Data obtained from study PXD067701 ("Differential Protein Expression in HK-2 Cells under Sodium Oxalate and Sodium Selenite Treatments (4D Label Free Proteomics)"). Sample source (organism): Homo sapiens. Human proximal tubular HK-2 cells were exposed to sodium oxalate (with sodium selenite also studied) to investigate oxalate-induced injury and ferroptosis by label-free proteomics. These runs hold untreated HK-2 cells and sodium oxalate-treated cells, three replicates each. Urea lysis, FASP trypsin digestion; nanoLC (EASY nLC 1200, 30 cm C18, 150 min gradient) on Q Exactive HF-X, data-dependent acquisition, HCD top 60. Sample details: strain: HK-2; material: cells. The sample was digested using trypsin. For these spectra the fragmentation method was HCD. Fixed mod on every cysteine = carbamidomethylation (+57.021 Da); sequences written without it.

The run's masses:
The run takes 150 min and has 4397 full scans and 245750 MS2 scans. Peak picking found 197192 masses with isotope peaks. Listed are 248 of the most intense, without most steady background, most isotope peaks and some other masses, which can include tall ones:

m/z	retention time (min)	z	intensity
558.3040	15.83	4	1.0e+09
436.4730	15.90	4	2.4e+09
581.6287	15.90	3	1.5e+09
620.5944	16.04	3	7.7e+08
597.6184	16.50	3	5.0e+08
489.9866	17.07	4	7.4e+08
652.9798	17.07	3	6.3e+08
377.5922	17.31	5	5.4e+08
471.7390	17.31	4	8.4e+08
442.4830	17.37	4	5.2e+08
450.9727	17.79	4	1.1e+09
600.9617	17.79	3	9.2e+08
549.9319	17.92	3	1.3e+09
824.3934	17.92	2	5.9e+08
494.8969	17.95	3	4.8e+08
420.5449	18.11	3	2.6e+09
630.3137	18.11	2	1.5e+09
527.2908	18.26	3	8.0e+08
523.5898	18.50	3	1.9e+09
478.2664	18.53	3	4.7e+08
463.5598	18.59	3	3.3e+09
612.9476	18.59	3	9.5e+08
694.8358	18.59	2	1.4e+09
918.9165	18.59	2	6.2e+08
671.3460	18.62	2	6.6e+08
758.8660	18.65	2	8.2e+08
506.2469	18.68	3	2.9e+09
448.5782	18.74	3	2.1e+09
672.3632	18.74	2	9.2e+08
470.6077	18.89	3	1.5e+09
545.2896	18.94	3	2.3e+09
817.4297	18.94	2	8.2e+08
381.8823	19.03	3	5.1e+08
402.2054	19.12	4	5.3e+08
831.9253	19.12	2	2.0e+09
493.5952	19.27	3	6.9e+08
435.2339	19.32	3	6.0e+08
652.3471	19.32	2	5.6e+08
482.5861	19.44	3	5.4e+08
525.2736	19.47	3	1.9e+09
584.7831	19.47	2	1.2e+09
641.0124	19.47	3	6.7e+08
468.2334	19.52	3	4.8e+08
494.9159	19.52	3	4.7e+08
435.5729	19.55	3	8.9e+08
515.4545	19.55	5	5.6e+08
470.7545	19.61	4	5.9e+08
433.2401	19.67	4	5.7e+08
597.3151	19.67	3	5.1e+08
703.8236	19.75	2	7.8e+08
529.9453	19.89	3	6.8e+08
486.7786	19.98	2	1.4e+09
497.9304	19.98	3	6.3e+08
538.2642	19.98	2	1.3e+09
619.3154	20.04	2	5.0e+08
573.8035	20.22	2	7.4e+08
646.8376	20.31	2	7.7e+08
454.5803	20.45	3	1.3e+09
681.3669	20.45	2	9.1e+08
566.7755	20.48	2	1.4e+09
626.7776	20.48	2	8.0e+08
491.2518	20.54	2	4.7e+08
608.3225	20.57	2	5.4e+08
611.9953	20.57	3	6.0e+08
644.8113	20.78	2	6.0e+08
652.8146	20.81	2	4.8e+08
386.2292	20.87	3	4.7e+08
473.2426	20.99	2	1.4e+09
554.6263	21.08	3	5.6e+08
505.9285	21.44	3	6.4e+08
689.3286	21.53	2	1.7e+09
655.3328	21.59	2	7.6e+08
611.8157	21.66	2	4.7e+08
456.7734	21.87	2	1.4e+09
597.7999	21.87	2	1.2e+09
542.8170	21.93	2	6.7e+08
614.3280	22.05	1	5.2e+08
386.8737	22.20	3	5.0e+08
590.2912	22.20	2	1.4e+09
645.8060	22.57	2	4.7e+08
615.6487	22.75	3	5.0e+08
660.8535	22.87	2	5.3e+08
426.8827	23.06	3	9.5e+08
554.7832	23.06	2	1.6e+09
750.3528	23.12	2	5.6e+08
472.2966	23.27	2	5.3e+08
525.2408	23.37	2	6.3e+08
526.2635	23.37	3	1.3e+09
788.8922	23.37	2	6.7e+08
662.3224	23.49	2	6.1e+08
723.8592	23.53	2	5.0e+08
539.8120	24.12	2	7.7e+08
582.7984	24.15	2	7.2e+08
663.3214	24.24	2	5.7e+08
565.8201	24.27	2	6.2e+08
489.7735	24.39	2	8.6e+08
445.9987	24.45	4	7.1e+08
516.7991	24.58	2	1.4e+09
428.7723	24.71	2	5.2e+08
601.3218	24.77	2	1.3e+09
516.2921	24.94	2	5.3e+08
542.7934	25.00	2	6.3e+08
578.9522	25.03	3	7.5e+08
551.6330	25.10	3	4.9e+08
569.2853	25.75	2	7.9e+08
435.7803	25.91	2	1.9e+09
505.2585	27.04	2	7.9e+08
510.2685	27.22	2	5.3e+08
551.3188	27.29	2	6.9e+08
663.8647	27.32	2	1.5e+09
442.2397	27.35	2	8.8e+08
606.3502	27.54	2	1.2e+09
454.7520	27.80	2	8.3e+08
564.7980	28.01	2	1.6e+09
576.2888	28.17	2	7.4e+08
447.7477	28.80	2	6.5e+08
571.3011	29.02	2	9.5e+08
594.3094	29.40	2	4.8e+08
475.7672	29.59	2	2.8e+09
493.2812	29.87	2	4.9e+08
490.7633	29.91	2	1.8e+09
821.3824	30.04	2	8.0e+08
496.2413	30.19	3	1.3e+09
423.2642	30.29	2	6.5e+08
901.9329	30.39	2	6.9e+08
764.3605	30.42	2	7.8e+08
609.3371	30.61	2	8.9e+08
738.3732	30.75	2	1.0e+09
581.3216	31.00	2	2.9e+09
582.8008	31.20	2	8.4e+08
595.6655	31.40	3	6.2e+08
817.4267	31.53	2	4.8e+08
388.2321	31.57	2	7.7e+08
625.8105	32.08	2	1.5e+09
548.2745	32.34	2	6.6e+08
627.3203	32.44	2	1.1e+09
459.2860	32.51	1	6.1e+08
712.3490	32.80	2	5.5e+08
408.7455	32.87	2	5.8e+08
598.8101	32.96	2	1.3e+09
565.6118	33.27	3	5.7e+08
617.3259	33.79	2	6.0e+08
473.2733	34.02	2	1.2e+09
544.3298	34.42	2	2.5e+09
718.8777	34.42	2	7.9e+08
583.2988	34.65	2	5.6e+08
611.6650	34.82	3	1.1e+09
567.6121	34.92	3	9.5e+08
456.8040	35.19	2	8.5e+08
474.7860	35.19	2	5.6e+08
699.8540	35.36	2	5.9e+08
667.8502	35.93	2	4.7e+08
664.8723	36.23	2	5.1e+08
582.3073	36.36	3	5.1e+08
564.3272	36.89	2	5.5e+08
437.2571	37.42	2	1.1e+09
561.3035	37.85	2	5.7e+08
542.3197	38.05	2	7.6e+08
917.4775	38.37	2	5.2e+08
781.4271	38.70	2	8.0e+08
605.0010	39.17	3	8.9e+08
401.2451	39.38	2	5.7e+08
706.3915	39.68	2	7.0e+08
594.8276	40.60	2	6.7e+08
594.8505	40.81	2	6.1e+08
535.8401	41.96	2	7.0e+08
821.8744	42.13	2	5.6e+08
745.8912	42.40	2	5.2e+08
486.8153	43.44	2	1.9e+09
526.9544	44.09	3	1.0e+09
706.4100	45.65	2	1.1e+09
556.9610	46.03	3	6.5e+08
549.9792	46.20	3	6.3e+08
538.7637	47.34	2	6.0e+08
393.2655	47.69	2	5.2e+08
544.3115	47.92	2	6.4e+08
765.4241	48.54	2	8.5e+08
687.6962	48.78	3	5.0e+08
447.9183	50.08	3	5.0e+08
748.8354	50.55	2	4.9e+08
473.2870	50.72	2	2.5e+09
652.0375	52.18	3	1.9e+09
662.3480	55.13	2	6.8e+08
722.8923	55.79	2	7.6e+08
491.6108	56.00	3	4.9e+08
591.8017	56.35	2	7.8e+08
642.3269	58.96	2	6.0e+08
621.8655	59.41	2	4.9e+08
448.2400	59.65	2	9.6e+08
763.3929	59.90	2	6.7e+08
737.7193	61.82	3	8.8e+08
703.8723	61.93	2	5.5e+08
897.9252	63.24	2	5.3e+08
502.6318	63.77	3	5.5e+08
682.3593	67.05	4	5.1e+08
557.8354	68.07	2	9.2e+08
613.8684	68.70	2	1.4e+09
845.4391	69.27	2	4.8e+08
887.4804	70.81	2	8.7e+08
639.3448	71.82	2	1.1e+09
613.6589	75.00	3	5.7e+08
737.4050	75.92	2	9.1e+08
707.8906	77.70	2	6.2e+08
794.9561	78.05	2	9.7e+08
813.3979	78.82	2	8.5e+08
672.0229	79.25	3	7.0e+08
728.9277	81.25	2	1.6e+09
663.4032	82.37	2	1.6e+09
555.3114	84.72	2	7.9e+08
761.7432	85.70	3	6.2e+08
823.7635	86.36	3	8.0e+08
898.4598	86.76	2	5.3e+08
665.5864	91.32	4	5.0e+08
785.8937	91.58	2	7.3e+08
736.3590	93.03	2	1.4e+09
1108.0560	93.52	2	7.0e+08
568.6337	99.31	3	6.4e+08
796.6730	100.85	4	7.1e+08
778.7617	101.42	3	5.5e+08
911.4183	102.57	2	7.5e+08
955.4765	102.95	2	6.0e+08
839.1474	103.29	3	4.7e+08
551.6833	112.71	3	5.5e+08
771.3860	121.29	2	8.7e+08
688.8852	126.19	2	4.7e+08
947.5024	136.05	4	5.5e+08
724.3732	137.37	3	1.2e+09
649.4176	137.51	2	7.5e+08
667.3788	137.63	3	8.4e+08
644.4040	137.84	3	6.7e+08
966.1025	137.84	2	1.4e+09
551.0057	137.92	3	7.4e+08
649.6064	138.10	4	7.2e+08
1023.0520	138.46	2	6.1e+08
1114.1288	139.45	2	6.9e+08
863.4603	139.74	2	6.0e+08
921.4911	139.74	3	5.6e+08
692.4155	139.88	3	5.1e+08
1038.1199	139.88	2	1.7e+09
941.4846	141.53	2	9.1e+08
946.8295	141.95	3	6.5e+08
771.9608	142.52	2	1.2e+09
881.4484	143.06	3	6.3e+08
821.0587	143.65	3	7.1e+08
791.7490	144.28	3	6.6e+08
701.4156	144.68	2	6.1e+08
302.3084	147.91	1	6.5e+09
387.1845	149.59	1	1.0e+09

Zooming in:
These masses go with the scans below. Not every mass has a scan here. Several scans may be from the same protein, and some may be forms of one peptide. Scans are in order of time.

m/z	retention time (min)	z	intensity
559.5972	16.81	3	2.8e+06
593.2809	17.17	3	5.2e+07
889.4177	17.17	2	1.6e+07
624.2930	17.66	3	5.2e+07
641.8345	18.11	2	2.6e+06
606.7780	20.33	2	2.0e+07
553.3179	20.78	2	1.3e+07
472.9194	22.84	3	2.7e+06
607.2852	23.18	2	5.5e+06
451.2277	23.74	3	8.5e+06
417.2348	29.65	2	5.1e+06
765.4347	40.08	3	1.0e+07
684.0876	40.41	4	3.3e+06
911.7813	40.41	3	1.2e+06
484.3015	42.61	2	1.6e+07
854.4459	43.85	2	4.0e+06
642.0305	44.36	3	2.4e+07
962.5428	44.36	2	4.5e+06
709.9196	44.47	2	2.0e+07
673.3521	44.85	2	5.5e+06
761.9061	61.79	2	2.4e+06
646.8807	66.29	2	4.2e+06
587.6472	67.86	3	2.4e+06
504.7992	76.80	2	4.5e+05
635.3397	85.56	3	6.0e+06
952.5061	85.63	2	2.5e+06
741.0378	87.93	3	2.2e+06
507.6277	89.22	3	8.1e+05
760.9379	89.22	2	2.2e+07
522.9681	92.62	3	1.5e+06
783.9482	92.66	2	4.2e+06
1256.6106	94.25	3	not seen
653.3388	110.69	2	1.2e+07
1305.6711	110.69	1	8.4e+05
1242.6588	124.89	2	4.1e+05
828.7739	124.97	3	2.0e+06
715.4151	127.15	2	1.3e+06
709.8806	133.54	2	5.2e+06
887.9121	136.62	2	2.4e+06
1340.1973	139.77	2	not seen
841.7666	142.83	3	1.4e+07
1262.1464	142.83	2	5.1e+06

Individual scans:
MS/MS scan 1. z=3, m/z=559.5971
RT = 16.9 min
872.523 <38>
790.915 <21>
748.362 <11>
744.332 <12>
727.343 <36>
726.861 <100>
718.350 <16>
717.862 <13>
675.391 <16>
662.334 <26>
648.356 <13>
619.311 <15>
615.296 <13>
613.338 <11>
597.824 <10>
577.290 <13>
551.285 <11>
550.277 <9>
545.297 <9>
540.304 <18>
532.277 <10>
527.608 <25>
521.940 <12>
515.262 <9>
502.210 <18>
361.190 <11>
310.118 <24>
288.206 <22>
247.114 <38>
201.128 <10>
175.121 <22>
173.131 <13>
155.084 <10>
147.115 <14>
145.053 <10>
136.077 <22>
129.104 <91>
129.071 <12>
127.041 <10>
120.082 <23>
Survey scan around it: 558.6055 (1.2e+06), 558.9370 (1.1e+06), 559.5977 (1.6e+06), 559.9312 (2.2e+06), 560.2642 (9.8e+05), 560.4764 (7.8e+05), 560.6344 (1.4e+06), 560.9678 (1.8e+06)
Putative peptide: HYSNIEANESEEVR (confidence 99%)
Source protein: Calpain small subunit 1 (CAPNS1, P04632)
Fragment annotation: 175.121 y_1; 532.277 y_4; 619.311 y_5; 748.362 y_6; 502.210 b_4; 615.296 b_5; 744.332 b_6; 136.077 immonium Y

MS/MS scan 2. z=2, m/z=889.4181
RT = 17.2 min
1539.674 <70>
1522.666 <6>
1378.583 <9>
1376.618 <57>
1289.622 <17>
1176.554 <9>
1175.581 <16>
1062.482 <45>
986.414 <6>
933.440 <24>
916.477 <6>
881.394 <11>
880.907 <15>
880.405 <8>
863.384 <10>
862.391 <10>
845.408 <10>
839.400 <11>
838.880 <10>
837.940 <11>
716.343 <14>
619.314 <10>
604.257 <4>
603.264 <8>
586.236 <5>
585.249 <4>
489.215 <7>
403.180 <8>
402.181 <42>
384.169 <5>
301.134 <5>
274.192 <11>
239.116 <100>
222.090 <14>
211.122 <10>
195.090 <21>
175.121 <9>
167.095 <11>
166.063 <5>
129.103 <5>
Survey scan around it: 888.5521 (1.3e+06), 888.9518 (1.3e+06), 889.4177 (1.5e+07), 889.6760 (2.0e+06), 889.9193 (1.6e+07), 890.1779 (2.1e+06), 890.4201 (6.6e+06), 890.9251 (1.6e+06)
Against scan 1, the neutral mass is about 101.05 Da heavier. Shared peaks include scan 1's y_1 and y_5. Shifted by that mass: scan 1's b_4 to 603.264 (b_5 here), b_5 to 716.343 (b_6 here).
Putative peptide: THYSNIEANESEEVR (confidence 99%)
Source protein: Calpain small subunit 1 (CAPNS1, P04632)
Fragment annotation: 175.121 y_1; 274.192 y_2; 619.314 y_5; 862.391 y_7; 933.440 y_8; 1062.482 y_9; 1175.581 y_10; 1289.622 y_11; 1376.618 y_12; 838.880 y_14²⁺; 239.116 b_2; 402.181 b_3; 489.215 b_4; 603.264 b_5; 716.343 b_6; 1522.666 y_13-NH3; 384.169 b_3-H2O; 585.249 b_5-H2O; 586.236 b_5-NH3; 211.122 a_2; 880.405 precursor-H2O²⁺; 880.907 precursor-NH3²⁺; 301.134 internal HY

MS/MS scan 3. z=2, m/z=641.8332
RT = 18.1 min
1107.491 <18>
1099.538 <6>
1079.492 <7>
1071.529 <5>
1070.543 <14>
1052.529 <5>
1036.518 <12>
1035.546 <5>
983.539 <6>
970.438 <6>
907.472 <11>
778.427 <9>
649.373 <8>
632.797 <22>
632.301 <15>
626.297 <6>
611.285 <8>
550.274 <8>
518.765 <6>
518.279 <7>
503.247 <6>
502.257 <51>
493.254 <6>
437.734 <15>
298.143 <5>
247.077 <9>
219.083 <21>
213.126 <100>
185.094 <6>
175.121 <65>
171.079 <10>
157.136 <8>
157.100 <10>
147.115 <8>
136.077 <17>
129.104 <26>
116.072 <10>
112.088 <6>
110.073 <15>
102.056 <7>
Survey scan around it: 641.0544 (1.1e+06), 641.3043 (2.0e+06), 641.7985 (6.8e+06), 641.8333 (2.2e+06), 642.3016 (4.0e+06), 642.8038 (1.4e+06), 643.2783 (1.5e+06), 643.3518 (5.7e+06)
Putative peptide: TPMKPNTQATPP (confidence 25%)
Source protein: Intercellular adhesion molecule 1 (ICAM1, P05362), if the peptide is right
Fragment annotation: 116.072 y_1; 213.126 y_2; 1070.543 b_10; 1052.529 b_10-H2O

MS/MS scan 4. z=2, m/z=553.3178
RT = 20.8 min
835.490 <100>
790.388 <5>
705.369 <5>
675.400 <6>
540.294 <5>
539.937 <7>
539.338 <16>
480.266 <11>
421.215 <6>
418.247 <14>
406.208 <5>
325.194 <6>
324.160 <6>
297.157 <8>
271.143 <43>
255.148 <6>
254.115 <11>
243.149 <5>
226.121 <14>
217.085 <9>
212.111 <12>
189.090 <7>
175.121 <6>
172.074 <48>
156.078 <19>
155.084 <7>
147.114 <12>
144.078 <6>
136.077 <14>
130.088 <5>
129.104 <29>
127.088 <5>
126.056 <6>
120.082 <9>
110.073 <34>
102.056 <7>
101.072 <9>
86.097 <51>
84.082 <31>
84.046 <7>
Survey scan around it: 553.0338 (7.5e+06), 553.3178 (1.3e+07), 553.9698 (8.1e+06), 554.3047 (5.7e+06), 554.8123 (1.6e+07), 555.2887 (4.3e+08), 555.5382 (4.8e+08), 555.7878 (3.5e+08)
Putative peptide: NGVPAQPLGPR (confidence 60%)
Source protein: Intercellular adhesion molecule 1 (ICAM1, P05362), if the peptide is right
Fragment annotation: 175.121 y_1; 539.338 y_5; 835.490 y_8; 418.247 y_8²⁺; 172.074 b_2; 271.143 b_3; 255.148 y_2-NH3; 254.115 b_3-NH3; 144.078 a_2; 243.149 a_3; 127.088 internal GP-CO; 155.084 internal GP; 226.121 internal QP; 297.157 internal PAQ; 84.046 immonium Q-NH3; 86.097 immonium L/I; 101.072 immonium Q

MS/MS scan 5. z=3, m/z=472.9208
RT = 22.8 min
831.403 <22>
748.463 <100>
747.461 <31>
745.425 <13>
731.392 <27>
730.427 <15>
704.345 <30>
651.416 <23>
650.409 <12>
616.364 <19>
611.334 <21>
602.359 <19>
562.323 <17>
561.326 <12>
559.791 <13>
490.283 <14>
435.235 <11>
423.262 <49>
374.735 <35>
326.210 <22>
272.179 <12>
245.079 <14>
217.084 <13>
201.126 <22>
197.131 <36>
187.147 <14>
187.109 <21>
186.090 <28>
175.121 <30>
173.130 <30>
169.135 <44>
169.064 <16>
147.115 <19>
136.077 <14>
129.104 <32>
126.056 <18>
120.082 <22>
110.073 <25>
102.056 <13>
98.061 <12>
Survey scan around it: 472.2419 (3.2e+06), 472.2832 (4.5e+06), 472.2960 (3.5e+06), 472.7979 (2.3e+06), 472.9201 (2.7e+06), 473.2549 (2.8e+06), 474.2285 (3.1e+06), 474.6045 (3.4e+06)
Putative peptide: GQLCDLNAELKR (confidence 90%)
Source protein: Kinesin-like protein KIFC1 (KIFC1, Q9BW19)
Fragment annotation: 175.121 y_1; 730.427 y_6; 559.791 y_9²⁺; 186.090 b_2; 169.064 b_2-NH3; 102.056 immonium E

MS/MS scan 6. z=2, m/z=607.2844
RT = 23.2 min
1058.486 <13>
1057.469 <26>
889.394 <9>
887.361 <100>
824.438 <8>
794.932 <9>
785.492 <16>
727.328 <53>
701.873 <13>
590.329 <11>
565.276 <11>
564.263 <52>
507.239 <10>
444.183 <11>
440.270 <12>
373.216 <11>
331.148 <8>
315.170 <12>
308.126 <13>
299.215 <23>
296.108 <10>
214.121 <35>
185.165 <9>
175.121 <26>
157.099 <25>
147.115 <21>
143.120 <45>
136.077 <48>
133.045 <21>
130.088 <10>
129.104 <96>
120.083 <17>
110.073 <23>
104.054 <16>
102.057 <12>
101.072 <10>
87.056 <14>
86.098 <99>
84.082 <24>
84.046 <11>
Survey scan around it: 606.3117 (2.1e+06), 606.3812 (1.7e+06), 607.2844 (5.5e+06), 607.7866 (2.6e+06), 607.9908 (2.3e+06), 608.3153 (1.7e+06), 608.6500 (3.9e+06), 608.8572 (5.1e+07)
Putative peptide: GVGICYGSMNR (confidence 99%)
Source protein: E3 ubiquitin/ISG15 ligase TRIM25 (TRIM25, Q14258)
Fragment annotation: 175.121 y_1; 507.239 y_4; 564.263 y_5; 727.328 y_6; 887.361 y_7; 444.183 y_7²⁺; 1057.469 y_9; 157.099 b_2; 214.121 b_3; 129.104 a_2; 308.126 internal YGS; 331.148 internal GIC; 86.098 immonium L/I; 87.056 immonium N; 104.054 immonium M; 133.045 immonium C(cam); 136.077 immonium Y

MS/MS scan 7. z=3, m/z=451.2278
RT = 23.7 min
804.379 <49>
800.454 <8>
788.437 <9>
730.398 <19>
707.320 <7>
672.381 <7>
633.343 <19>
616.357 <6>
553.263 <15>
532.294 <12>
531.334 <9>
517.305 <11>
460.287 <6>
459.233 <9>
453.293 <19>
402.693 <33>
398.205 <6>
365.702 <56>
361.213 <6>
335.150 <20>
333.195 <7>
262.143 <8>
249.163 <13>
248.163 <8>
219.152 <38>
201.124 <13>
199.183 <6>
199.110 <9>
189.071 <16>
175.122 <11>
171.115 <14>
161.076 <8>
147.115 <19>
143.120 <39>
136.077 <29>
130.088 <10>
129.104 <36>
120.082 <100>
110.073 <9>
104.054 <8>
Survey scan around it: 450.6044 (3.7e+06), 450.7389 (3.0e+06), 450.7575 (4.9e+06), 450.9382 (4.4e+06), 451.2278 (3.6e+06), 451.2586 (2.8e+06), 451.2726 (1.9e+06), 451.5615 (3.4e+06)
Putative peptide: FVGMLPEKDCR (confidence 99%)
Source protein: Destrin (DSTN, P60981)
Fragment annotation: 175.122 y_1; 335.150 y_2; 707.320 y_5; 804.379 y_6; 402.693 y_6²⁺; 459.233 y_7²⁺; 553.263 y_9²⁺; 219.152 a_2; 104.054 immonium M; 120.082 immonium F

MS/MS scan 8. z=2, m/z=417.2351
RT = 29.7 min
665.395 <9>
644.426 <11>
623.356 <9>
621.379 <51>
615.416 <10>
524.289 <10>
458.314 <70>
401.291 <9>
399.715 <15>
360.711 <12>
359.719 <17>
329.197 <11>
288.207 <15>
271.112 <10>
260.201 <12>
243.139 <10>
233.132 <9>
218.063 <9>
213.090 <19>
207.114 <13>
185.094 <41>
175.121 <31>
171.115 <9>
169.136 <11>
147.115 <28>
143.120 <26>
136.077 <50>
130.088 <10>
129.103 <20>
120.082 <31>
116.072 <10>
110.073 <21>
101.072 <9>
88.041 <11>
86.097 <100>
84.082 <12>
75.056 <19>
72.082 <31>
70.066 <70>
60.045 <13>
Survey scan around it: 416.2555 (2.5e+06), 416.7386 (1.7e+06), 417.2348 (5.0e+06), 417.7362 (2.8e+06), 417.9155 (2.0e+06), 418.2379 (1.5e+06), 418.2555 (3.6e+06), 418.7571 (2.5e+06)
Putative peptide: DPYGIIR (confidence 99%)
Source protein: Extended synaptotagmin-2 (ESYT2, A0FGR8)
Fragment annotation: 175.121 y_1; 288.207 y_2; 401.291 y_3; 458.314 y_4; 621.379 y_5; 359.719 y_6²⁺; 213.090 b_2; 88.041 a_1; 185.094 a_2; 143.120 internal GI-CO; 171.115 internal GI; 70.066 immonium P; 86.097 immonium L/I; 136.077 immonium Y

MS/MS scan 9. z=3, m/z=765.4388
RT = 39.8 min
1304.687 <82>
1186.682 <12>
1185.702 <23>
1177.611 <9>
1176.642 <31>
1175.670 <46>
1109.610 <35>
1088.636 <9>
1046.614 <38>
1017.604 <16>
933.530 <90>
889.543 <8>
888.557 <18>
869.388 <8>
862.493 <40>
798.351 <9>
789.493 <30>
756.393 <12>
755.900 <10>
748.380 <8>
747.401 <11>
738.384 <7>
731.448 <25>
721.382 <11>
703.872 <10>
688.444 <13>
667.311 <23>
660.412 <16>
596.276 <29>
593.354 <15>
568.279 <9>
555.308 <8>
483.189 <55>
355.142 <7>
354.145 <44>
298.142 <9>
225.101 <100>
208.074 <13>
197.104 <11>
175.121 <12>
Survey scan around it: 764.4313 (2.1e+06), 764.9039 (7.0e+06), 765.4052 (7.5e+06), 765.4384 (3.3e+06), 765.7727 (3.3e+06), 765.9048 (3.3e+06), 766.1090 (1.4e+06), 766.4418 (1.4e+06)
Putative peptide: ELKREPAVGEPAEVTTTVLVR (confidence 90%)
Source protein: Intercellular adhesion molecule 1 (ICAM1, P05362)
Fragment annotation: 175.121 y_1; 688.444 y_6; 789.493 y_7; 888.557 y_8; 1017.604 y_9; 1088.636 y_10; 1185.702 y_11; 593.354 y_11²⁺; 1109.610 b_10; 555.308 b_10²⁺; 703.872 b_13²⁺

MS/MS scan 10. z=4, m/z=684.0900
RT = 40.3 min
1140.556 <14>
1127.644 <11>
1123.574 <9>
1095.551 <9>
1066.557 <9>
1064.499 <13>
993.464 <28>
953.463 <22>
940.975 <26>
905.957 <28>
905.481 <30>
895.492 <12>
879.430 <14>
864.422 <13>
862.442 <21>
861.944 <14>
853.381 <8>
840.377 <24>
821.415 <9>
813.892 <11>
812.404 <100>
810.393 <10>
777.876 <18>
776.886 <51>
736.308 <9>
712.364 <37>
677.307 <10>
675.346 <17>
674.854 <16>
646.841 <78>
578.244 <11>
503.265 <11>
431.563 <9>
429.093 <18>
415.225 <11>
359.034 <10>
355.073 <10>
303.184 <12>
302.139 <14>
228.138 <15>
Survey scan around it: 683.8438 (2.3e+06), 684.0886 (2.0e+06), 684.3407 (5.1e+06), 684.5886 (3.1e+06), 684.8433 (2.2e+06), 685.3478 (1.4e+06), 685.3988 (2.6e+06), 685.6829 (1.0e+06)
Putative peptide: LSECYTVASVAEMPQNYRPHPQR (confidence 90%)
Source protein: E3 ubiquitin/ISG15 ligase TRIM25 (TRIM25, Q14258)
Fragment annotation: 303.184 y_2; 646.841 y_10²⁺; 431.563 y_10³⁺; 712.364 y_11²⁺; 776.886 y_12²⁺; 812.404 y_13²⁺; 861.944 y_14²⁺; 940.975 y_16²⁺; 853.381 b_7; 736.308 b_6-H2O; 862.442 y_14²⁺ isotope

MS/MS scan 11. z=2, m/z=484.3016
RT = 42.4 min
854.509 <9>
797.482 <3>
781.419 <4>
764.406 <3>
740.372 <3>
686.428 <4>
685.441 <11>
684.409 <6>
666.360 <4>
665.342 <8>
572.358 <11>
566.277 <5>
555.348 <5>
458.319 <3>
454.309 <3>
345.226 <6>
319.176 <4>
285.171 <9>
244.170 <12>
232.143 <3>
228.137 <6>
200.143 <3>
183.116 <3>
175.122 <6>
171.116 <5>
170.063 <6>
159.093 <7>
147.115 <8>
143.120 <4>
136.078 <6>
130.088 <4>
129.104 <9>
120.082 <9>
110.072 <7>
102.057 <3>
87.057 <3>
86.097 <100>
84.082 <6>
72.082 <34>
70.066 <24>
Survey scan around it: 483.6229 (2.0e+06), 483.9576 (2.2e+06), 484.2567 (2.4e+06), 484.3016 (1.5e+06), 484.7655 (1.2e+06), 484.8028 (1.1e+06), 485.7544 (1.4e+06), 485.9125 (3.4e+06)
Putative peptide: LGIETPLPK (confidence 99%)
Source protein: Intercellular adhesion molecule 1 (ICAM1, P05362)
Fragment annotation: 147.115 y_1; 244.170 y_2; 454.309 y_4; 555.348 y_5; 684.409 y_6; 797.482 y_7; 854.509 y_8; 171.116 b_2; 129.104 y_1-H2O; 130.088 y_1-NH3; 143.120 a_2; 70.066 immonium P; 84.082 immonium K-NH3; 86.097 immonium L/I; 102.057 immonium E

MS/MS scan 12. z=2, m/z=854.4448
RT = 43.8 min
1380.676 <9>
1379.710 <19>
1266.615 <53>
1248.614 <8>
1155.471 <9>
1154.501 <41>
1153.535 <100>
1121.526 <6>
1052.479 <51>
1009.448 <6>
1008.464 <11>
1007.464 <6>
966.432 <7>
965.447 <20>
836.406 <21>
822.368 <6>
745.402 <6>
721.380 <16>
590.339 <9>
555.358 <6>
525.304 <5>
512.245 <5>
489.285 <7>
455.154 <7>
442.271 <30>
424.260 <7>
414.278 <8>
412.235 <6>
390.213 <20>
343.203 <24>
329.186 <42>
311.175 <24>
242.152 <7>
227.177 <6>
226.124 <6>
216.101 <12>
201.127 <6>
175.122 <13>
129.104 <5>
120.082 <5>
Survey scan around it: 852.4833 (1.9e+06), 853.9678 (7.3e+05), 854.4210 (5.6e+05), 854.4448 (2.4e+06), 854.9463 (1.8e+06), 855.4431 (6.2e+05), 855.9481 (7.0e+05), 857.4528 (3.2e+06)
Putative peptide: LSQLLTSEDMTVSQR (confidence 99%)
Source protein: Extended synaptotagmin-2 (ESYT2, A0FGR8)
Fragment annotation: 175.122 y_1; 390.213 y_3; 489.285 y_4; 590.339 y_5; 721.380 y_6; 836.406 y_7; 965.447 y_8; 1052.479 y_9; 1153.535 y_10; 1266.615 y_11; 1379.710 y_12; 201.127 b_2; 329.186 b_3; 442.271 b_4; 555.358 b_5; 1248.614 y_11-H2O; 311.175 b_3-H2O; 424.260 b_4-H2O; 414.278 a_4; 216.101 internal SQ; 227.177 internal LL; 242.152 internal QL

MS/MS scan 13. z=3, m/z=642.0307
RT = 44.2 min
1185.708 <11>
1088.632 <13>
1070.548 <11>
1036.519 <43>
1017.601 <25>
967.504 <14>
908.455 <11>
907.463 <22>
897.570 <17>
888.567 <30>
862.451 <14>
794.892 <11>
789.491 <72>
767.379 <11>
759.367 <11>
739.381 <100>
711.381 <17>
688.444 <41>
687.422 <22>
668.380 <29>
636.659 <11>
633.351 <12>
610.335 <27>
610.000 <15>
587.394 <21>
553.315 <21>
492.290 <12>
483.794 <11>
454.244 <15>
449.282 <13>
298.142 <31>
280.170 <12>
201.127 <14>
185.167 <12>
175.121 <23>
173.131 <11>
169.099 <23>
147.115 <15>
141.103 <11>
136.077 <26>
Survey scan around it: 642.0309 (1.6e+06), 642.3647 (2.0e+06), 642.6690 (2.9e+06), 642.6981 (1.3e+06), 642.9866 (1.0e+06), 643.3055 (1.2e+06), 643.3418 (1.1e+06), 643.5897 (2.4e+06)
Against scan 9, this peptide measures about 370.22 Da lighter. Recurring here: scan 9's y_1, y_6, y_7, y_8, y_9, y_10 and y_11. Shifted by that mass: scan 9's b_10 to 739.381 (b_7 here).
Putative peptide: REPAVGEPAEVTTTVLVR (confidence 99%)
Source protein: Intercellular adhesion molecule 1 (ICAM1, P05362)
Fragment annotation: 175.121 y_1; 587.394 y_5; 688.444 y_6; 789.491 y_7; 888.567 y_8; 1017.601 y_9; 1088.632 y_10; 1185.708 y_11; 454.244 b_4; 553.315 b_5; 610.335 b_6; 739.381 b_7; 907.463 b_9; 1036.519 b_10; 711.381 a_7; 141.103 internal PA-CO; 169.099 internal PA; 173.131 internal VT-CO; 201.127 internal VT; 298.142 internal EPA

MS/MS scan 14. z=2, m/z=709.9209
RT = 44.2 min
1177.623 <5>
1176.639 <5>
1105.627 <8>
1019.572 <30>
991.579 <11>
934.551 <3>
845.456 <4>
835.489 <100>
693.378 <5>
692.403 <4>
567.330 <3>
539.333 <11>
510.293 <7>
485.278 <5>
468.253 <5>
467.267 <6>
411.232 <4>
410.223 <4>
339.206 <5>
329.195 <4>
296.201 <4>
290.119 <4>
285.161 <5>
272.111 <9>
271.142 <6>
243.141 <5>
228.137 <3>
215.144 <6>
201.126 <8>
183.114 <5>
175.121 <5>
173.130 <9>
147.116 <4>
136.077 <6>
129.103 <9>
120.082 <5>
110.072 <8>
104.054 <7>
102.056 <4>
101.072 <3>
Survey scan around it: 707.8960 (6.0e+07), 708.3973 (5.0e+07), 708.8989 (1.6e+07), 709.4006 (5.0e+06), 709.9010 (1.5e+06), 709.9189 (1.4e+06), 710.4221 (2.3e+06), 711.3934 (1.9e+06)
Putative peptide: VTLNGVPAQPLGPR (confidence 99%)
Source protein: Intercellular adhesion molecule 1 (ICAM1, P05362)
Fragment annotation: 175.121 y_1; 329.195 y_3; 539.333 y_5; 835.489 y_8; 934.551 y_9; 991.579 y_10; 1105.627 y_11; 201.126 b_2; 485.278 b_5; 183.114 b_2-H2O; 296.201 b_3-H2O; 411.232 b_4-NH3; 467.267 b_5-H2O; 468.253 b_5-NH3; 173.130 a_2; 228.137 internal LN; 271.142 internal NGV; 285.161 internal LNG; 339.206 internal QPL; 101.072 immonium Q

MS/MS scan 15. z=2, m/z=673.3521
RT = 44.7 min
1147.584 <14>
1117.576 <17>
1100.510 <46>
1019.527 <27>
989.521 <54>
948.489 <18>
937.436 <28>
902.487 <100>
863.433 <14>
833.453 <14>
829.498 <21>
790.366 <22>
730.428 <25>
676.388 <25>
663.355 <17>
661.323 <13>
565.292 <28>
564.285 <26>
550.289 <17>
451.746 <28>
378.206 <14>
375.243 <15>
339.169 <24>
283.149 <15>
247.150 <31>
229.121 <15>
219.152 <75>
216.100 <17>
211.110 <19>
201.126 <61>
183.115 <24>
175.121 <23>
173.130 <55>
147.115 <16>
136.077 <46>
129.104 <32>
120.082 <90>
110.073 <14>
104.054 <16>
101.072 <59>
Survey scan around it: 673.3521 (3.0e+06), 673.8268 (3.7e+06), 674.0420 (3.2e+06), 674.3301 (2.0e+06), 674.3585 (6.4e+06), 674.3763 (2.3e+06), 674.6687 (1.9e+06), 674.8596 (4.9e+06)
Putative peptide: EVQSPEGMISLR (confidence 90%)
Source protein: Nucleolar protein 6 (NOL6, Q9H6R4)
Fragment annotation: 175.121 y_1; 375.243 y_3; 676.388 y_6; 902.487 y_8; 451.746 y_8²⁺; 989.521 y_9; 1117.576 y_10; 229.121 b_2; 550.289 y_10-H2O²⁺; 211.110 b_2-H2O; 339.169 b_3-H2O; 201.126 a_2; 101.072 immonium Q; 104.054 immonium M

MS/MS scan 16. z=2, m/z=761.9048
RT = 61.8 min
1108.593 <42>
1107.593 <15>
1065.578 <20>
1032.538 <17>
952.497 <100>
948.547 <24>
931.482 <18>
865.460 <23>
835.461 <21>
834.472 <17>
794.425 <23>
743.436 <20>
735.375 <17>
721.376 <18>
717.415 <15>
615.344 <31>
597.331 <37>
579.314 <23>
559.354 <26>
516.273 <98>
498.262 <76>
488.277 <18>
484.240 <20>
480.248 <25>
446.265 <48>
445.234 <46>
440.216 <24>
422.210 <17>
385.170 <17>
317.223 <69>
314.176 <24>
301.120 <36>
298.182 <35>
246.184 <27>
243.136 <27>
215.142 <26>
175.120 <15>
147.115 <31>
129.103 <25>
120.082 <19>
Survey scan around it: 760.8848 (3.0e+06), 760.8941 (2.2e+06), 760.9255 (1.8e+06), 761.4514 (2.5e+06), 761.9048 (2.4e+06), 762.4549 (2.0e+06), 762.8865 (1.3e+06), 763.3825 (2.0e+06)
Putative peptide: EINTISASFGGLASR (confidence 99%)
Source protein: Glutathione synthetase (GSS, P48637)
Fragment annotation: 175.120 y_1; 794.425 y_8; 865.460 y_9; 952.497 y_10; 1065.578 y_11; 243.136 b_2; 440.216 b_4-H2O; 215.142 a_2; 120.082 immonium F

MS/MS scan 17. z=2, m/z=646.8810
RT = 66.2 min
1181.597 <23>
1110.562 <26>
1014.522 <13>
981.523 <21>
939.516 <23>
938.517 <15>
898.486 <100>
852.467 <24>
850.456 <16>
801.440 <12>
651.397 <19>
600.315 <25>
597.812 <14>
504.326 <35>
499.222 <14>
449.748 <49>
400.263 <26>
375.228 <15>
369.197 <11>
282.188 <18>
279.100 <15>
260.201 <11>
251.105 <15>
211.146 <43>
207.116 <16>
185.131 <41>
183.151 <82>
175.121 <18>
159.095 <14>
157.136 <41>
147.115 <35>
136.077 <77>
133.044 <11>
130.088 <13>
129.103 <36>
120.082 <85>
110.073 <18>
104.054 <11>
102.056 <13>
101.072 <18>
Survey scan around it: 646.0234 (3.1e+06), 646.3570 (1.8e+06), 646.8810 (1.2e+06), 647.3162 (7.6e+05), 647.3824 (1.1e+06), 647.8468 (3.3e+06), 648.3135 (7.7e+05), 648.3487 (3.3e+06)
Putative peptide: LAPLPSWQPVGK (confidence 90%)
Source protein: Intercellular adhesion molecule 1 (ICAM1, P05362)
Fragment annotation: 147.115 y_1; 400.263 y_4; 801.440 y_7; 898.486 y_8; 449.748 y_8²⁺; 185.131 b_2; 282.188 b_3; 129.103 y_1-H2O; 130.088 y_1-NH3; 157.136 a_2; 101.072 immonium Q; 159.095 immonium W

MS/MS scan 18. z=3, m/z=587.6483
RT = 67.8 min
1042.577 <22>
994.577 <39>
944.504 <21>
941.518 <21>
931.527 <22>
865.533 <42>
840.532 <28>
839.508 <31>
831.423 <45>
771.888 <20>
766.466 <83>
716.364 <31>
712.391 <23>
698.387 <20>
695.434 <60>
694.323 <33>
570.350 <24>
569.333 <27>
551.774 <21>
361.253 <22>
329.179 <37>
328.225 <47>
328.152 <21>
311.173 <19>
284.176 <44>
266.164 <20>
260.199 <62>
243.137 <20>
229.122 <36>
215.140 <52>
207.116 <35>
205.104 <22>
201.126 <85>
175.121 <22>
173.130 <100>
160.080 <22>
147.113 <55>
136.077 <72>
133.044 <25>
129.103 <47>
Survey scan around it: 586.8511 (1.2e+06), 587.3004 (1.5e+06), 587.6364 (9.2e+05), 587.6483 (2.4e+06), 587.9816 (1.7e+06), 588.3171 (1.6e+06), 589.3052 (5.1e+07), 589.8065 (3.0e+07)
Putative peptide: FSCSATLEVAGQLIHK (confidence 90%)
Source protein: Intercellular adhesion molecule 1 (ICAM1, P05362)
Fragment annotation: 147.113 y_1; 284.176 y_2; 695.434 y_6; 766.466 y_7; 865.533 y_8; 994.577 y_9; 129.103 y_1-H2O; 266.164 y_2-H2O; 207.116 a_2; 133.044 immonium C(cam)

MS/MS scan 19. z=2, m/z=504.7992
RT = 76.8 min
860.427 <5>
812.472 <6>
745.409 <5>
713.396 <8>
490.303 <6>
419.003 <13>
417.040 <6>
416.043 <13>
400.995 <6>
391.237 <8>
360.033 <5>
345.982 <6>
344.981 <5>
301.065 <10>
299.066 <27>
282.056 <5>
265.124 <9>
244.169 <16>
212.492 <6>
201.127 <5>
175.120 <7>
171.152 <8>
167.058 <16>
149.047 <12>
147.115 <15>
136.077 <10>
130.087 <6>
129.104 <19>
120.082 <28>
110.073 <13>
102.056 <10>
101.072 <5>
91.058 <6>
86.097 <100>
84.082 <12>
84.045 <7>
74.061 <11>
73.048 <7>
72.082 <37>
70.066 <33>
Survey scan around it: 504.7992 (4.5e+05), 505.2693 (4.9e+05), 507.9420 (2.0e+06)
Putative peptide: EYLIVFPK (confidence 60%)
Source protein: E3 ubiquitin-protein ligase MARCHF5 (MARCHF5, Q9NX47), if the peptide is right
Fragment annotation: 147.115 y_1; 244.169 y_2; 391.237 y_3; 490.303 y_4; 130.087 y_1-NH3; 102.056 a_1; 70.066 immonium P; 72.082 immonium V; 84.045 immonium E-H2O; 84.082 immonium K-NH3; 86.097 immonium L/I; 120.082 immonium F; 136.077 immonium Y

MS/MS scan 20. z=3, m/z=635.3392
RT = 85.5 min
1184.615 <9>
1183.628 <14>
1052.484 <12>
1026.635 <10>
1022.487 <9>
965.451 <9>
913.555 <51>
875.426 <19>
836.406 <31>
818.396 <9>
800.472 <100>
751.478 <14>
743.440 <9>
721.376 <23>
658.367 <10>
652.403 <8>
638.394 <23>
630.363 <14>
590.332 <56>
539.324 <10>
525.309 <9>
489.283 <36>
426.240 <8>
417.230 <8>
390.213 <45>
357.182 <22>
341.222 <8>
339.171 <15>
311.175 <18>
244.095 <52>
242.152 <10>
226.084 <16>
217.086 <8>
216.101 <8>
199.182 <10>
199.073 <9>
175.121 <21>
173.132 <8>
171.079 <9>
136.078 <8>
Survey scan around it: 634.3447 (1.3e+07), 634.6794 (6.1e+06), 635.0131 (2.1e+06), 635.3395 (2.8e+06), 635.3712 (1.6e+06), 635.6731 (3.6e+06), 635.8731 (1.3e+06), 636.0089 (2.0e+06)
Relative to scan 12, the neutral mass is about 196.12 Da heavier. Shared peaks include that scan's y_1, y_3, y_4, y_5, y_6, y_7, y_8 and y_9. Moved by the same mass: that scan's b_3 to 525.309 (b_5 here), b_4 to 638.394 (b_6 here), b_5 to 751.478 (b_7 here).
Putative peptide: VPLSQLLTSEDMTVSQR (confidence 99%)
Source protein: Extended synaptotagmin-2 (ESYT2, A0FGR8)
Fragment annotation: 175.121 y_1; 390.213 y_3; 489.283 y_4; 590.332 y_5; 721.376 y_6; 836.406 y_7; 965.451 y_8; 1052.484 y_9; 525.309 b_5; 638.394 b_6; 751.478 b_7; 1183.628 b_11; 818.396 y_7-H2O; 426.240 internal PLSQ; 539.324 internal PLSQL

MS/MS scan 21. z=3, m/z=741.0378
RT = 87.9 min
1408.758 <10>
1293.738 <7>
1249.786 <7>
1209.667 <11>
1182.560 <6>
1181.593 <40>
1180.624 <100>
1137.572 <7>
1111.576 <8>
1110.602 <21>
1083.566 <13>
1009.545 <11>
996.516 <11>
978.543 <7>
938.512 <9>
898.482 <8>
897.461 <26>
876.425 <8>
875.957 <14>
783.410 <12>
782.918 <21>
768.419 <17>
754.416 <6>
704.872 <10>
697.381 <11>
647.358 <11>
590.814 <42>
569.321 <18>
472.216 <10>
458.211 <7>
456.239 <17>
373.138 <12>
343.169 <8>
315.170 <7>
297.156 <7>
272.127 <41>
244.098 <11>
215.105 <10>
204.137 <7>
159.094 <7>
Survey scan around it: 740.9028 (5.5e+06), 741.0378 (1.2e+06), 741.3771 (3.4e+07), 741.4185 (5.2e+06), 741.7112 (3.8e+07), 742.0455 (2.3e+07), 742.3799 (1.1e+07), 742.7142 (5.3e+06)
Putative peptide: not identified

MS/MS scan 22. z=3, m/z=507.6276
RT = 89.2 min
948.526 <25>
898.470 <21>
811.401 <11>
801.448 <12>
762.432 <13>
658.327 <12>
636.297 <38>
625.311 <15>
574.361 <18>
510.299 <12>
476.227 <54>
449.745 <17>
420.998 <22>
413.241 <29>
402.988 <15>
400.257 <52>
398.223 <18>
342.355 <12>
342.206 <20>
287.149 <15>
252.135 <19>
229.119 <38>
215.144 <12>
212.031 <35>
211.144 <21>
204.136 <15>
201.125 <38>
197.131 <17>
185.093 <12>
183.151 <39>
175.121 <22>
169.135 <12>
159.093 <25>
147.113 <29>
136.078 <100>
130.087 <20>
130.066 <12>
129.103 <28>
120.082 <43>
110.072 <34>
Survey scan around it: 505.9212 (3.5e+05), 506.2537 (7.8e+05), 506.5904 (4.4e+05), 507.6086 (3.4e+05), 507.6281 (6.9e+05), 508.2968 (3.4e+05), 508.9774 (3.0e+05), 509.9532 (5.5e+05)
Compared with scan 17, the neutral mass is about 228.11 Da heavier. Recurring here: scan 17's y_1, y_4, y_8 and y_8²⁺. Moved by the same mass: scan 17's b_2 to 413.241 (b_4 here), b_3 to 510.299 (b_5 here).
Putative peptide: VELAPLPSWQPVGK (confidence 99%)
Source protein: Intercellular adhesion molecule 1 (ICAM1, P05362)
Fragment annotation: 147.113 y_1; 204.136 y_2; 400.257 y_4; 898.470 y_8; 449.745 y_8²⁺; 229.119 b_2; 342.206 b_3; 413.241 b_4; 510.299 b_5; 129.103 y_1-H2O; 130.087 y_1-NH3; 201.125 a_2; 159.093 immonium W

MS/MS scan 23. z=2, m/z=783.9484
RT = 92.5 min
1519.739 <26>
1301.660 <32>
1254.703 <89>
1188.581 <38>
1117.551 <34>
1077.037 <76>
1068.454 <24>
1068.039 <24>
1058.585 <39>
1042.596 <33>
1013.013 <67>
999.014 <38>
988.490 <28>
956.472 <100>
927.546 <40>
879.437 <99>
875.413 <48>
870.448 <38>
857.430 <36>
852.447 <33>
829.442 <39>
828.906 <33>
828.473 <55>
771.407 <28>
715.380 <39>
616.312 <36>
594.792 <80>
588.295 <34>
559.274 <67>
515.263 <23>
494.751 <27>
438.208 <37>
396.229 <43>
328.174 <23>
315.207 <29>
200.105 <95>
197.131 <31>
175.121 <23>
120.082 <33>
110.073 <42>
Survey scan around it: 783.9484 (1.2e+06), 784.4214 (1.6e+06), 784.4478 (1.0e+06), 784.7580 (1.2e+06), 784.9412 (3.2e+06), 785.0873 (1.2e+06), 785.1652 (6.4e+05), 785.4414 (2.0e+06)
Putative peptide: AQLPVMVIVTPQDR (confidence 99%)
Source protein: Nucleolar protein 6 (NOL6, Q9H6R4)
Fragment annotation: 175.121 y_1; 515.263 y_4; 616.312 y_5; 715.380 y_6; 828.473 y_7; 927.546 y_8; 1058.585 y_9; 1254.703 y_11; 200.105 b_2; 328.174 internal PVM

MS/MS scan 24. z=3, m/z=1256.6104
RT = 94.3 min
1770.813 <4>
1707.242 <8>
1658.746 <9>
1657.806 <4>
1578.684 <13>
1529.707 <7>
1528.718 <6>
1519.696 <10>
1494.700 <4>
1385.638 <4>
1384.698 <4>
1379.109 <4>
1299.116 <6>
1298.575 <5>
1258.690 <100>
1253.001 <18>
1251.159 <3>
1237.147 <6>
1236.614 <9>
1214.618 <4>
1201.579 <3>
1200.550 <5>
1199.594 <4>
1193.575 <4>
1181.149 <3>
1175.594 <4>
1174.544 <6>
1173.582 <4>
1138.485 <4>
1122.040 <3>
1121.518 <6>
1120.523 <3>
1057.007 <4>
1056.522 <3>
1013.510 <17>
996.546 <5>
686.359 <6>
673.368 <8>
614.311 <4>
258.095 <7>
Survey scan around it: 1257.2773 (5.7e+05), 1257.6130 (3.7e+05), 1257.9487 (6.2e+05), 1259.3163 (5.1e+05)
Putative peptide: LDKPCPAYVEPMTVVCHLEGSGQWPQDAEAVQR (confidence 60%)
Source protein: Nucleolar protein 6 (NOL6, Q9H6R4), if the peptide is right
Fragment annotation: 673.368 y_6; 1013.510 y_9; 1199.594 y_10; 1384.698 y_12; 1528.718 y_14; 1770.813 y_16; 614.311 b_5; 1173.582 b_10; 1120.523 b_19²⁺

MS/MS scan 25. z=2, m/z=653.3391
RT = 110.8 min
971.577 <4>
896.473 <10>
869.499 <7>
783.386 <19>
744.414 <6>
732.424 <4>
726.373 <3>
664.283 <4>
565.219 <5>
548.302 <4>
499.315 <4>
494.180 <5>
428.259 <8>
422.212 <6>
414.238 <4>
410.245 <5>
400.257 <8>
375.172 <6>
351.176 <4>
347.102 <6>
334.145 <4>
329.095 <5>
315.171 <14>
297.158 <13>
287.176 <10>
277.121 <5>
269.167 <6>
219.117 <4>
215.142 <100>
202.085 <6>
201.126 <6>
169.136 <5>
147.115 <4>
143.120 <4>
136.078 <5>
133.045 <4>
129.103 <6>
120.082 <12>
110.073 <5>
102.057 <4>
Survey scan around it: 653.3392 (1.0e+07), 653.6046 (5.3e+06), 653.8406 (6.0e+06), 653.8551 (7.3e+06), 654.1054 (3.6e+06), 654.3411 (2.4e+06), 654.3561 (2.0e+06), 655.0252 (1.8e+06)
Putative peptide: GGSLIVAFEGCPV (confidence 85%)
Source protein: Destrin (DSTN, P60981)
Fragment annotation: 215.142 y_2; 375.172 y_3; 202.085 b_3; 315.171 b_4; 428.259 b_5; 297.158 b_4-H2O; 410.245 b_5-H2O; 287.176 a_4; 201.126 internal SL; 219.117 internal AF; 277.121 internal FE; 334.145 internal FEG; 494.180 internal FEGC; 102.057 immonium E; 120.082 immonium F; 133.045 immonium C(cam)

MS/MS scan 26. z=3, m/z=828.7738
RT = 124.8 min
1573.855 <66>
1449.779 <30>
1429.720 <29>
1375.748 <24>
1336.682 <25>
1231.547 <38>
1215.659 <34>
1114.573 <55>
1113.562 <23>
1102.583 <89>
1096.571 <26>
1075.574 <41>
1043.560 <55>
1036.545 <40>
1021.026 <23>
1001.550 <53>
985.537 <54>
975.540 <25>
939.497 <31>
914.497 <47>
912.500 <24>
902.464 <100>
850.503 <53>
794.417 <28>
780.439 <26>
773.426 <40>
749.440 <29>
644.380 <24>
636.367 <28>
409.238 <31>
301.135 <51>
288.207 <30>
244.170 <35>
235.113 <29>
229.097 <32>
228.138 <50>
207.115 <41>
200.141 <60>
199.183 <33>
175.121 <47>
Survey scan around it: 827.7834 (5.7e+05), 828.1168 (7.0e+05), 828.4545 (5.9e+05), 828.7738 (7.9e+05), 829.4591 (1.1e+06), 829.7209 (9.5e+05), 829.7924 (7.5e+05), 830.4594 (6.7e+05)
Putative peptide: NNPLFVNLNNELTVEEQVEIR (confidence 90%)
Source protein: Nucleolar protein 6 (NOL6, Q9H6R4)
Fragment annotation: 175.121 y_1; 288.207 y_2; 644.380 y_5; 773.426 y_6; 902.464 y_7; 1001.550 y_8; 1102.583 y_9; 1215.659 y_10; 229.097 b_2; 912.500 b_8
Likely interfering peptide: GGWVYVLHPTPELWTLNLPHR/3 at m/z 829.13, with 636.367 y_5; 850.503 y_7; 1336.682 b_12; 1573.855 y_13

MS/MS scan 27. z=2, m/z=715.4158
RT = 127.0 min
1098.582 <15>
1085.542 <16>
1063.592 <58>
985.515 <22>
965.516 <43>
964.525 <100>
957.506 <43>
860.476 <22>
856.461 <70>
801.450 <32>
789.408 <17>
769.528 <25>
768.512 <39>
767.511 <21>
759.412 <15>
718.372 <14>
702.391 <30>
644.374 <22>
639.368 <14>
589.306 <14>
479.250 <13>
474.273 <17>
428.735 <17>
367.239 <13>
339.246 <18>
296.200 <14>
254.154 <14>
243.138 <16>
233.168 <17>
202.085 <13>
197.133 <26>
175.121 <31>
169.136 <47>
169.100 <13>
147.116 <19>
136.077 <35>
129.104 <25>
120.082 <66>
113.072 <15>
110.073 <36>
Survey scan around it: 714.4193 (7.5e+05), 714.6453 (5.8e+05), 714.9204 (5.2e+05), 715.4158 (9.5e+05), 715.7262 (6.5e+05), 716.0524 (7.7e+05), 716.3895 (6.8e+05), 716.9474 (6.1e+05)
Putative peptide: LGPVVYVLDLADR (confidence 99%)
Source protein: E3 ubiquitin-protein ligase MARCHF5 (MARCHF5, Q9NX47)
Fragment annotation: 175.121 y_1; 474.273 y_4; 589.306 y_5; 702.391 y_6; 801.450 y_7; 964.525 y_8; 1063.592 y_9; 367.239 b_4; 339.246 a_4; 254.154 internal GPV; 296.200 internal PVV; 136.077 immonium Y

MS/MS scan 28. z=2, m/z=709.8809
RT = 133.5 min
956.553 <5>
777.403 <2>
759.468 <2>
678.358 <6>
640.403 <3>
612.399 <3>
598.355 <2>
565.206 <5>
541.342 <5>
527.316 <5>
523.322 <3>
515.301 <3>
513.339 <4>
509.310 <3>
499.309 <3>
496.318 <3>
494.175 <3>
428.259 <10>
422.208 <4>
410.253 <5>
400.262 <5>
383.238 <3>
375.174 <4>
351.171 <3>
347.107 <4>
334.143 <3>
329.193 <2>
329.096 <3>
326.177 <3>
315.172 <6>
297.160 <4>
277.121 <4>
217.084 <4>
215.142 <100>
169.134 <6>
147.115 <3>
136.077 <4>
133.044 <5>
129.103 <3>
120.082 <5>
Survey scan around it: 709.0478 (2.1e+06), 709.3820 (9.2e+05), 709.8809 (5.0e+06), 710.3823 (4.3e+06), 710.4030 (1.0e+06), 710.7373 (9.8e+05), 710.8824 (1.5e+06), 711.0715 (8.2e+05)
Relative to scan 25, the neutral mass is about 113.08 Da heavier. Recurring here: that scan's y_2 and y_3. Shifted by that mass: that scan's b_3 to 315.172 (b_4 here), b_4 to 428.259 (b_5 here), b_5 to 541.342 (b_6 here).
Putative peptide: LGGSLIVAFEGCPV (confidence 90%)
Source protein: Destrin (DSTN, P60981)
Fragment annotation: 215.142 y_2; 375.174 y_3; 315.172 b_4; 428.259 b_5; 541.342 b_6; 640.403 b_7; 297.160 b_4-H2O; 410.253 b_5-H2O; 523.322 b_6-H2O; 400.262 a_5; 277.121 internal FE; 329.096 internal EGC-H2O; 334.143 internal FEG; 347.107 internal EGC; 494.175 internal FEGC; 120.082 immonium F; 133.044 immonium C(cam)

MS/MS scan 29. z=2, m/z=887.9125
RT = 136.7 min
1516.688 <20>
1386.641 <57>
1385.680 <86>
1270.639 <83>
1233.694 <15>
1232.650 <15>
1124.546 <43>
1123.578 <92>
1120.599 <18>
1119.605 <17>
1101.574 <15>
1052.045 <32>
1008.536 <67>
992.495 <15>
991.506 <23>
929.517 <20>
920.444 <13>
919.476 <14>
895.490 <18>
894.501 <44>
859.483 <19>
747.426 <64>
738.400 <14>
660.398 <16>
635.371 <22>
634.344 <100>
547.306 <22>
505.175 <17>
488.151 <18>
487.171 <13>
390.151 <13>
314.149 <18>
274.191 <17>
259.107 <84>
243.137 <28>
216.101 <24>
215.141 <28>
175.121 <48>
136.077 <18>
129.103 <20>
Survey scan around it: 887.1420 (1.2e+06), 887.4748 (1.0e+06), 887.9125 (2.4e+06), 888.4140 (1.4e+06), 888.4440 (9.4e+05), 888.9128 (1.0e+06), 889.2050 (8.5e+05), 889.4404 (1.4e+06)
Putative peptide: SGNMDFDNFISCLVR (confidence 99%)
Source protein: Calpain small subunit 1 (CAPNS1, P04632)
Fragment annotation: 175.121 y_1; 274.191 y_2; 547.306 y_4; 634.344 y_5; 747.426 y_6; 894.501 y_7; 1008.536 y_8; 1123.578 y_9; 1270.639 y_10; 1385.680 y_11; 1516.688 y_12; 259.107 b_3; 390.151 b_4; 505.175 b_5; 991.506 y_8-NH3; 487.171 b_5-H2O; 488.151 b_5-NH3

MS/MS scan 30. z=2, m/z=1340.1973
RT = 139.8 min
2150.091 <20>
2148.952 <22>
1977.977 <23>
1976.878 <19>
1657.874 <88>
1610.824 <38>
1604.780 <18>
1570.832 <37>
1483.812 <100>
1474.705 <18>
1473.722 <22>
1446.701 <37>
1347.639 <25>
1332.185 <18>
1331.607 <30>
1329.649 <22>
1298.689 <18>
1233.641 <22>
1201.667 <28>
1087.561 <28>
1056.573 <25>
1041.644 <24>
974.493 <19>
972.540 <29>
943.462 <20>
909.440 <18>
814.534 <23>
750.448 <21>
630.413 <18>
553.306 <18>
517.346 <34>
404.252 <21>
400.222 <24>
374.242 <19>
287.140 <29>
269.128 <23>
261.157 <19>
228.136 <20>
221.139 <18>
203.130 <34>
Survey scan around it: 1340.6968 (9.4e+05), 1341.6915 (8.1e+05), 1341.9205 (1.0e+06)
Putative peptide: RLFAQLAGDDMEVSATELMNILNK (confidence 90%)
Source protein: Calpain small subunit 1 (CAPNS1, P04632)
Fragment annotation: 261.157 y_2; 374.242 y_3; 1233.641 y_11; 972.540 b_9; 1087.561 b_10; 1347.639 b_12; 1446.701 b_13; 1604.780 b_15; 974.493 b_18²⁺; 1329.649 b_12-H2O; 909.440 b_17-NH3²⁺

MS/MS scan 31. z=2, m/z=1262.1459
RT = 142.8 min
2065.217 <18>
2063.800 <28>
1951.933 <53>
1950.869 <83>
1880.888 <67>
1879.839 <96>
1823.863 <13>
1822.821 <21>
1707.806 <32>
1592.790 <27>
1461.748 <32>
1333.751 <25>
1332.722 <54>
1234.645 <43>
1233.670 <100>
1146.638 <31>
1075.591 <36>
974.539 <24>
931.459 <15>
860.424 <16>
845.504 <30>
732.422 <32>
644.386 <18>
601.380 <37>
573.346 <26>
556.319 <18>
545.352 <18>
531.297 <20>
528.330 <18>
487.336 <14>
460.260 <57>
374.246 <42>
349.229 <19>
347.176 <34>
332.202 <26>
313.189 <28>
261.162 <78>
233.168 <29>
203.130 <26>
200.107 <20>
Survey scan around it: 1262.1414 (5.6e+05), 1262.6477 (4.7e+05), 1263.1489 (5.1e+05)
Putative peptide: LFAQLAGDDMEVSATELMNILNK (confidence 99%)
Source protein: Calpain small subunit 1 (CAPNS1, P04632)
Fragment annotation: 374.246 y_3; 487.336 y_4; 601.380 y_5; 732.422 y_6; 845.504 y_7; 974.539 y_8; 1075.591 y_9; 1146.638 y_10; 1233.670 y_11; 1332.722 y_12; 1461.748 y_13; 1592.790 y_14; 1707.806 y_15; 1822.821 y_16; 261.162 b_2; 332.202 b_3; 460.260 b_4; 573.346 b_5; 644.386 b_6; 931.459 b_9; 556.319 b_5-NH3; 233.168 a_2; 545.352 a_5; 200.107 internal AQ; 313.189 internal AQL; 347.176 internal FAQ

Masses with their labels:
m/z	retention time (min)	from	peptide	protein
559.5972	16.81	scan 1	HYSNIEANESEEVR	CAPNS1
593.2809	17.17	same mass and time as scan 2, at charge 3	THYSNIEANESEEVR	CAPNS1
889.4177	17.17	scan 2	THYSNIEANESEEVR	CAPNS1
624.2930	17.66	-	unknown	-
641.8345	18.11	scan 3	TPMKPNTQATPP (only a guess)	ICAM1, if the peptide is right
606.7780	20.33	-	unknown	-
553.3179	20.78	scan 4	NGVPAQPLGPR (uncertain)	ICAM1, if the peptide is right
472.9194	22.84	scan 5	GQLCDLNAELKR	KIFC1
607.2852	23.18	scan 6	GVGICYGSMNR	TRIM25
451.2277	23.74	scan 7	FVGMLPEKDCR	DSTN
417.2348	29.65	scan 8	DPYGIIR	ESYT2
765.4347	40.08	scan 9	ELKREPAVGEPAEVTTTVLVR	ICAM1
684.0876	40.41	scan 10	LSECYTVASVAEMPQNYRPHPQR	TRIM25
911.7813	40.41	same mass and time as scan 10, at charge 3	LSECYTVASVAEMPQNYRPHPQR	TRIM25
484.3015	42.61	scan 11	LGIETPLPK	ICAM1
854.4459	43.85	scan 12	LSQLLTSEDMTVSQR	ESYT2
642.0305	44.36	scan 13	REPAVGEPAEVTTTVLVR	ICAM1
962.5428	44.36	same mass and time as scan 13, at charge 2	REPAVGEPAEVTTTVLVR	ICAM1
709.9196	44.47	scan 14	VTLNGVPAQPLGPR	ICAM1
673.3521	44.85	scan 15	EVQSPEGMISLR	NOL6
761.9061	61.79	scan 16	EINTISASFGGLASR	GSS
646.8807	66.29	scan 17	LAPLPSWQPVGK	ICAM1
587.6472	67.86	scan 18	FSCSATLEVAGQLIHK	ICAM1
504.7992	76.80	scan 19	EYLIVFPK (uncertain)	MARCHF5, if the peptide is right
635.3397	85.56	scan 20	VPLSQLLTSEDMTVSQR	ESYT2
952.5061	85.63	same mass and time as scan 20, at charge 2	VPLSQLLTSEDMTVSQR	ESYT2
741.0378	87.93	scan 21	unknown	-
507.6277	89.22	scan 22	VELAPLPSWQPVGK	ICAM1
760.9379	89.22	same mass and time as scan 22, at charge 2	VELAPLPSWQPVGK	ICAM1
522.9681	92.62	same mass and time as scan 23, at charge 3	AQLPVMVIVTPQDR	NOL6
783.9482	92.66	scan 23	AQLPVMVIVTPQDR	NOL6
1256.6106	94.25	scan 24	LDKPCPAYVEPMTVVCHLEGSGQWPQDAEAVQR (uncertain)	NOL6, if the peptide is right
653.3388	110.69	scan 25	GGSLIVAFEGCPV	DSTN
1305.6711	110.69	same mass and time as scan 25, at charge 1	GGSLIVAFEGCPV	DSTN
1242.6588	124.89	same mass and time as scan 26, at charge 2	NNPLFVNLNNELTVEEQVEIR	NOL6
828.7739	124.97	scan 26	NNPLFVNLNNELTVEEQVEIR	NOL6
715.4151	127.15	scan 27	LGPVVYVLDLADR	MARCHF5
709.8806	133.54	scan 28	LGGSLIVAFEGCPV	DSTN
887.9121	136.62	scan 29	SGNMDFDNFISCLVR	CAPNS1
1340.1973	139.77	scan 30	RLFAQLAGDDMEVSATELMNILNK	CAPNS1
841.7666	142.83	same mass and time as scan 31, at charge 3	LFAQLAGDDMEVSATELMNILNK	CAPNS1
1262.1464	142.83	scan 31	LFAQLAGDDMEVSATELMNILNK	CAPNS1

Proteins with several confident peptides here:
- Scans 1, 2, 29, 30 and 31: 5 peptides of Calpain small subunit 1 (CAPNS1, P04632). These scans cover residues 85-99, 103-126 and 221-235 of its 268 residues.
- Scans 6 and 10: 2 peptides of E3 ubiquitin/ISG15 ligase TRIM25 (TRIM25, Q14258). These scans cover residues 472-494 and 525-535 of its 630 residues.
- Scans 7, 25 and 28: 3 peptides of Destrin (DSTN, P60981). These scans cover residues 71-81 and 152-165 of its 165 residues.
- Scans 8, 12 and 20: 3 peptides of Extended synaptotagmin-2 (ESYT2, A0FGR8). These scans cover residues 413-419 and 618-634 of its 921 residues.
- Scans 9, 11, 13, 14, 17, 18 and 22: 7 peptides of Intercellular adhesion molecule 1 (ICAM1, P05362). These scans cover residues 58-66, 116-129, 156-176, 340-353 and 369-384 of its 532 residues. Scans 3 and 4 may belong here too.
- Scans 15, 23 and 26: 3 peptides of Nucleolar protein 6 (NOL6, Q9H6R4). These scans cover residues 808-819, 914-934 and 942-955 of its 1146 residues. Scan 24 may belong here too.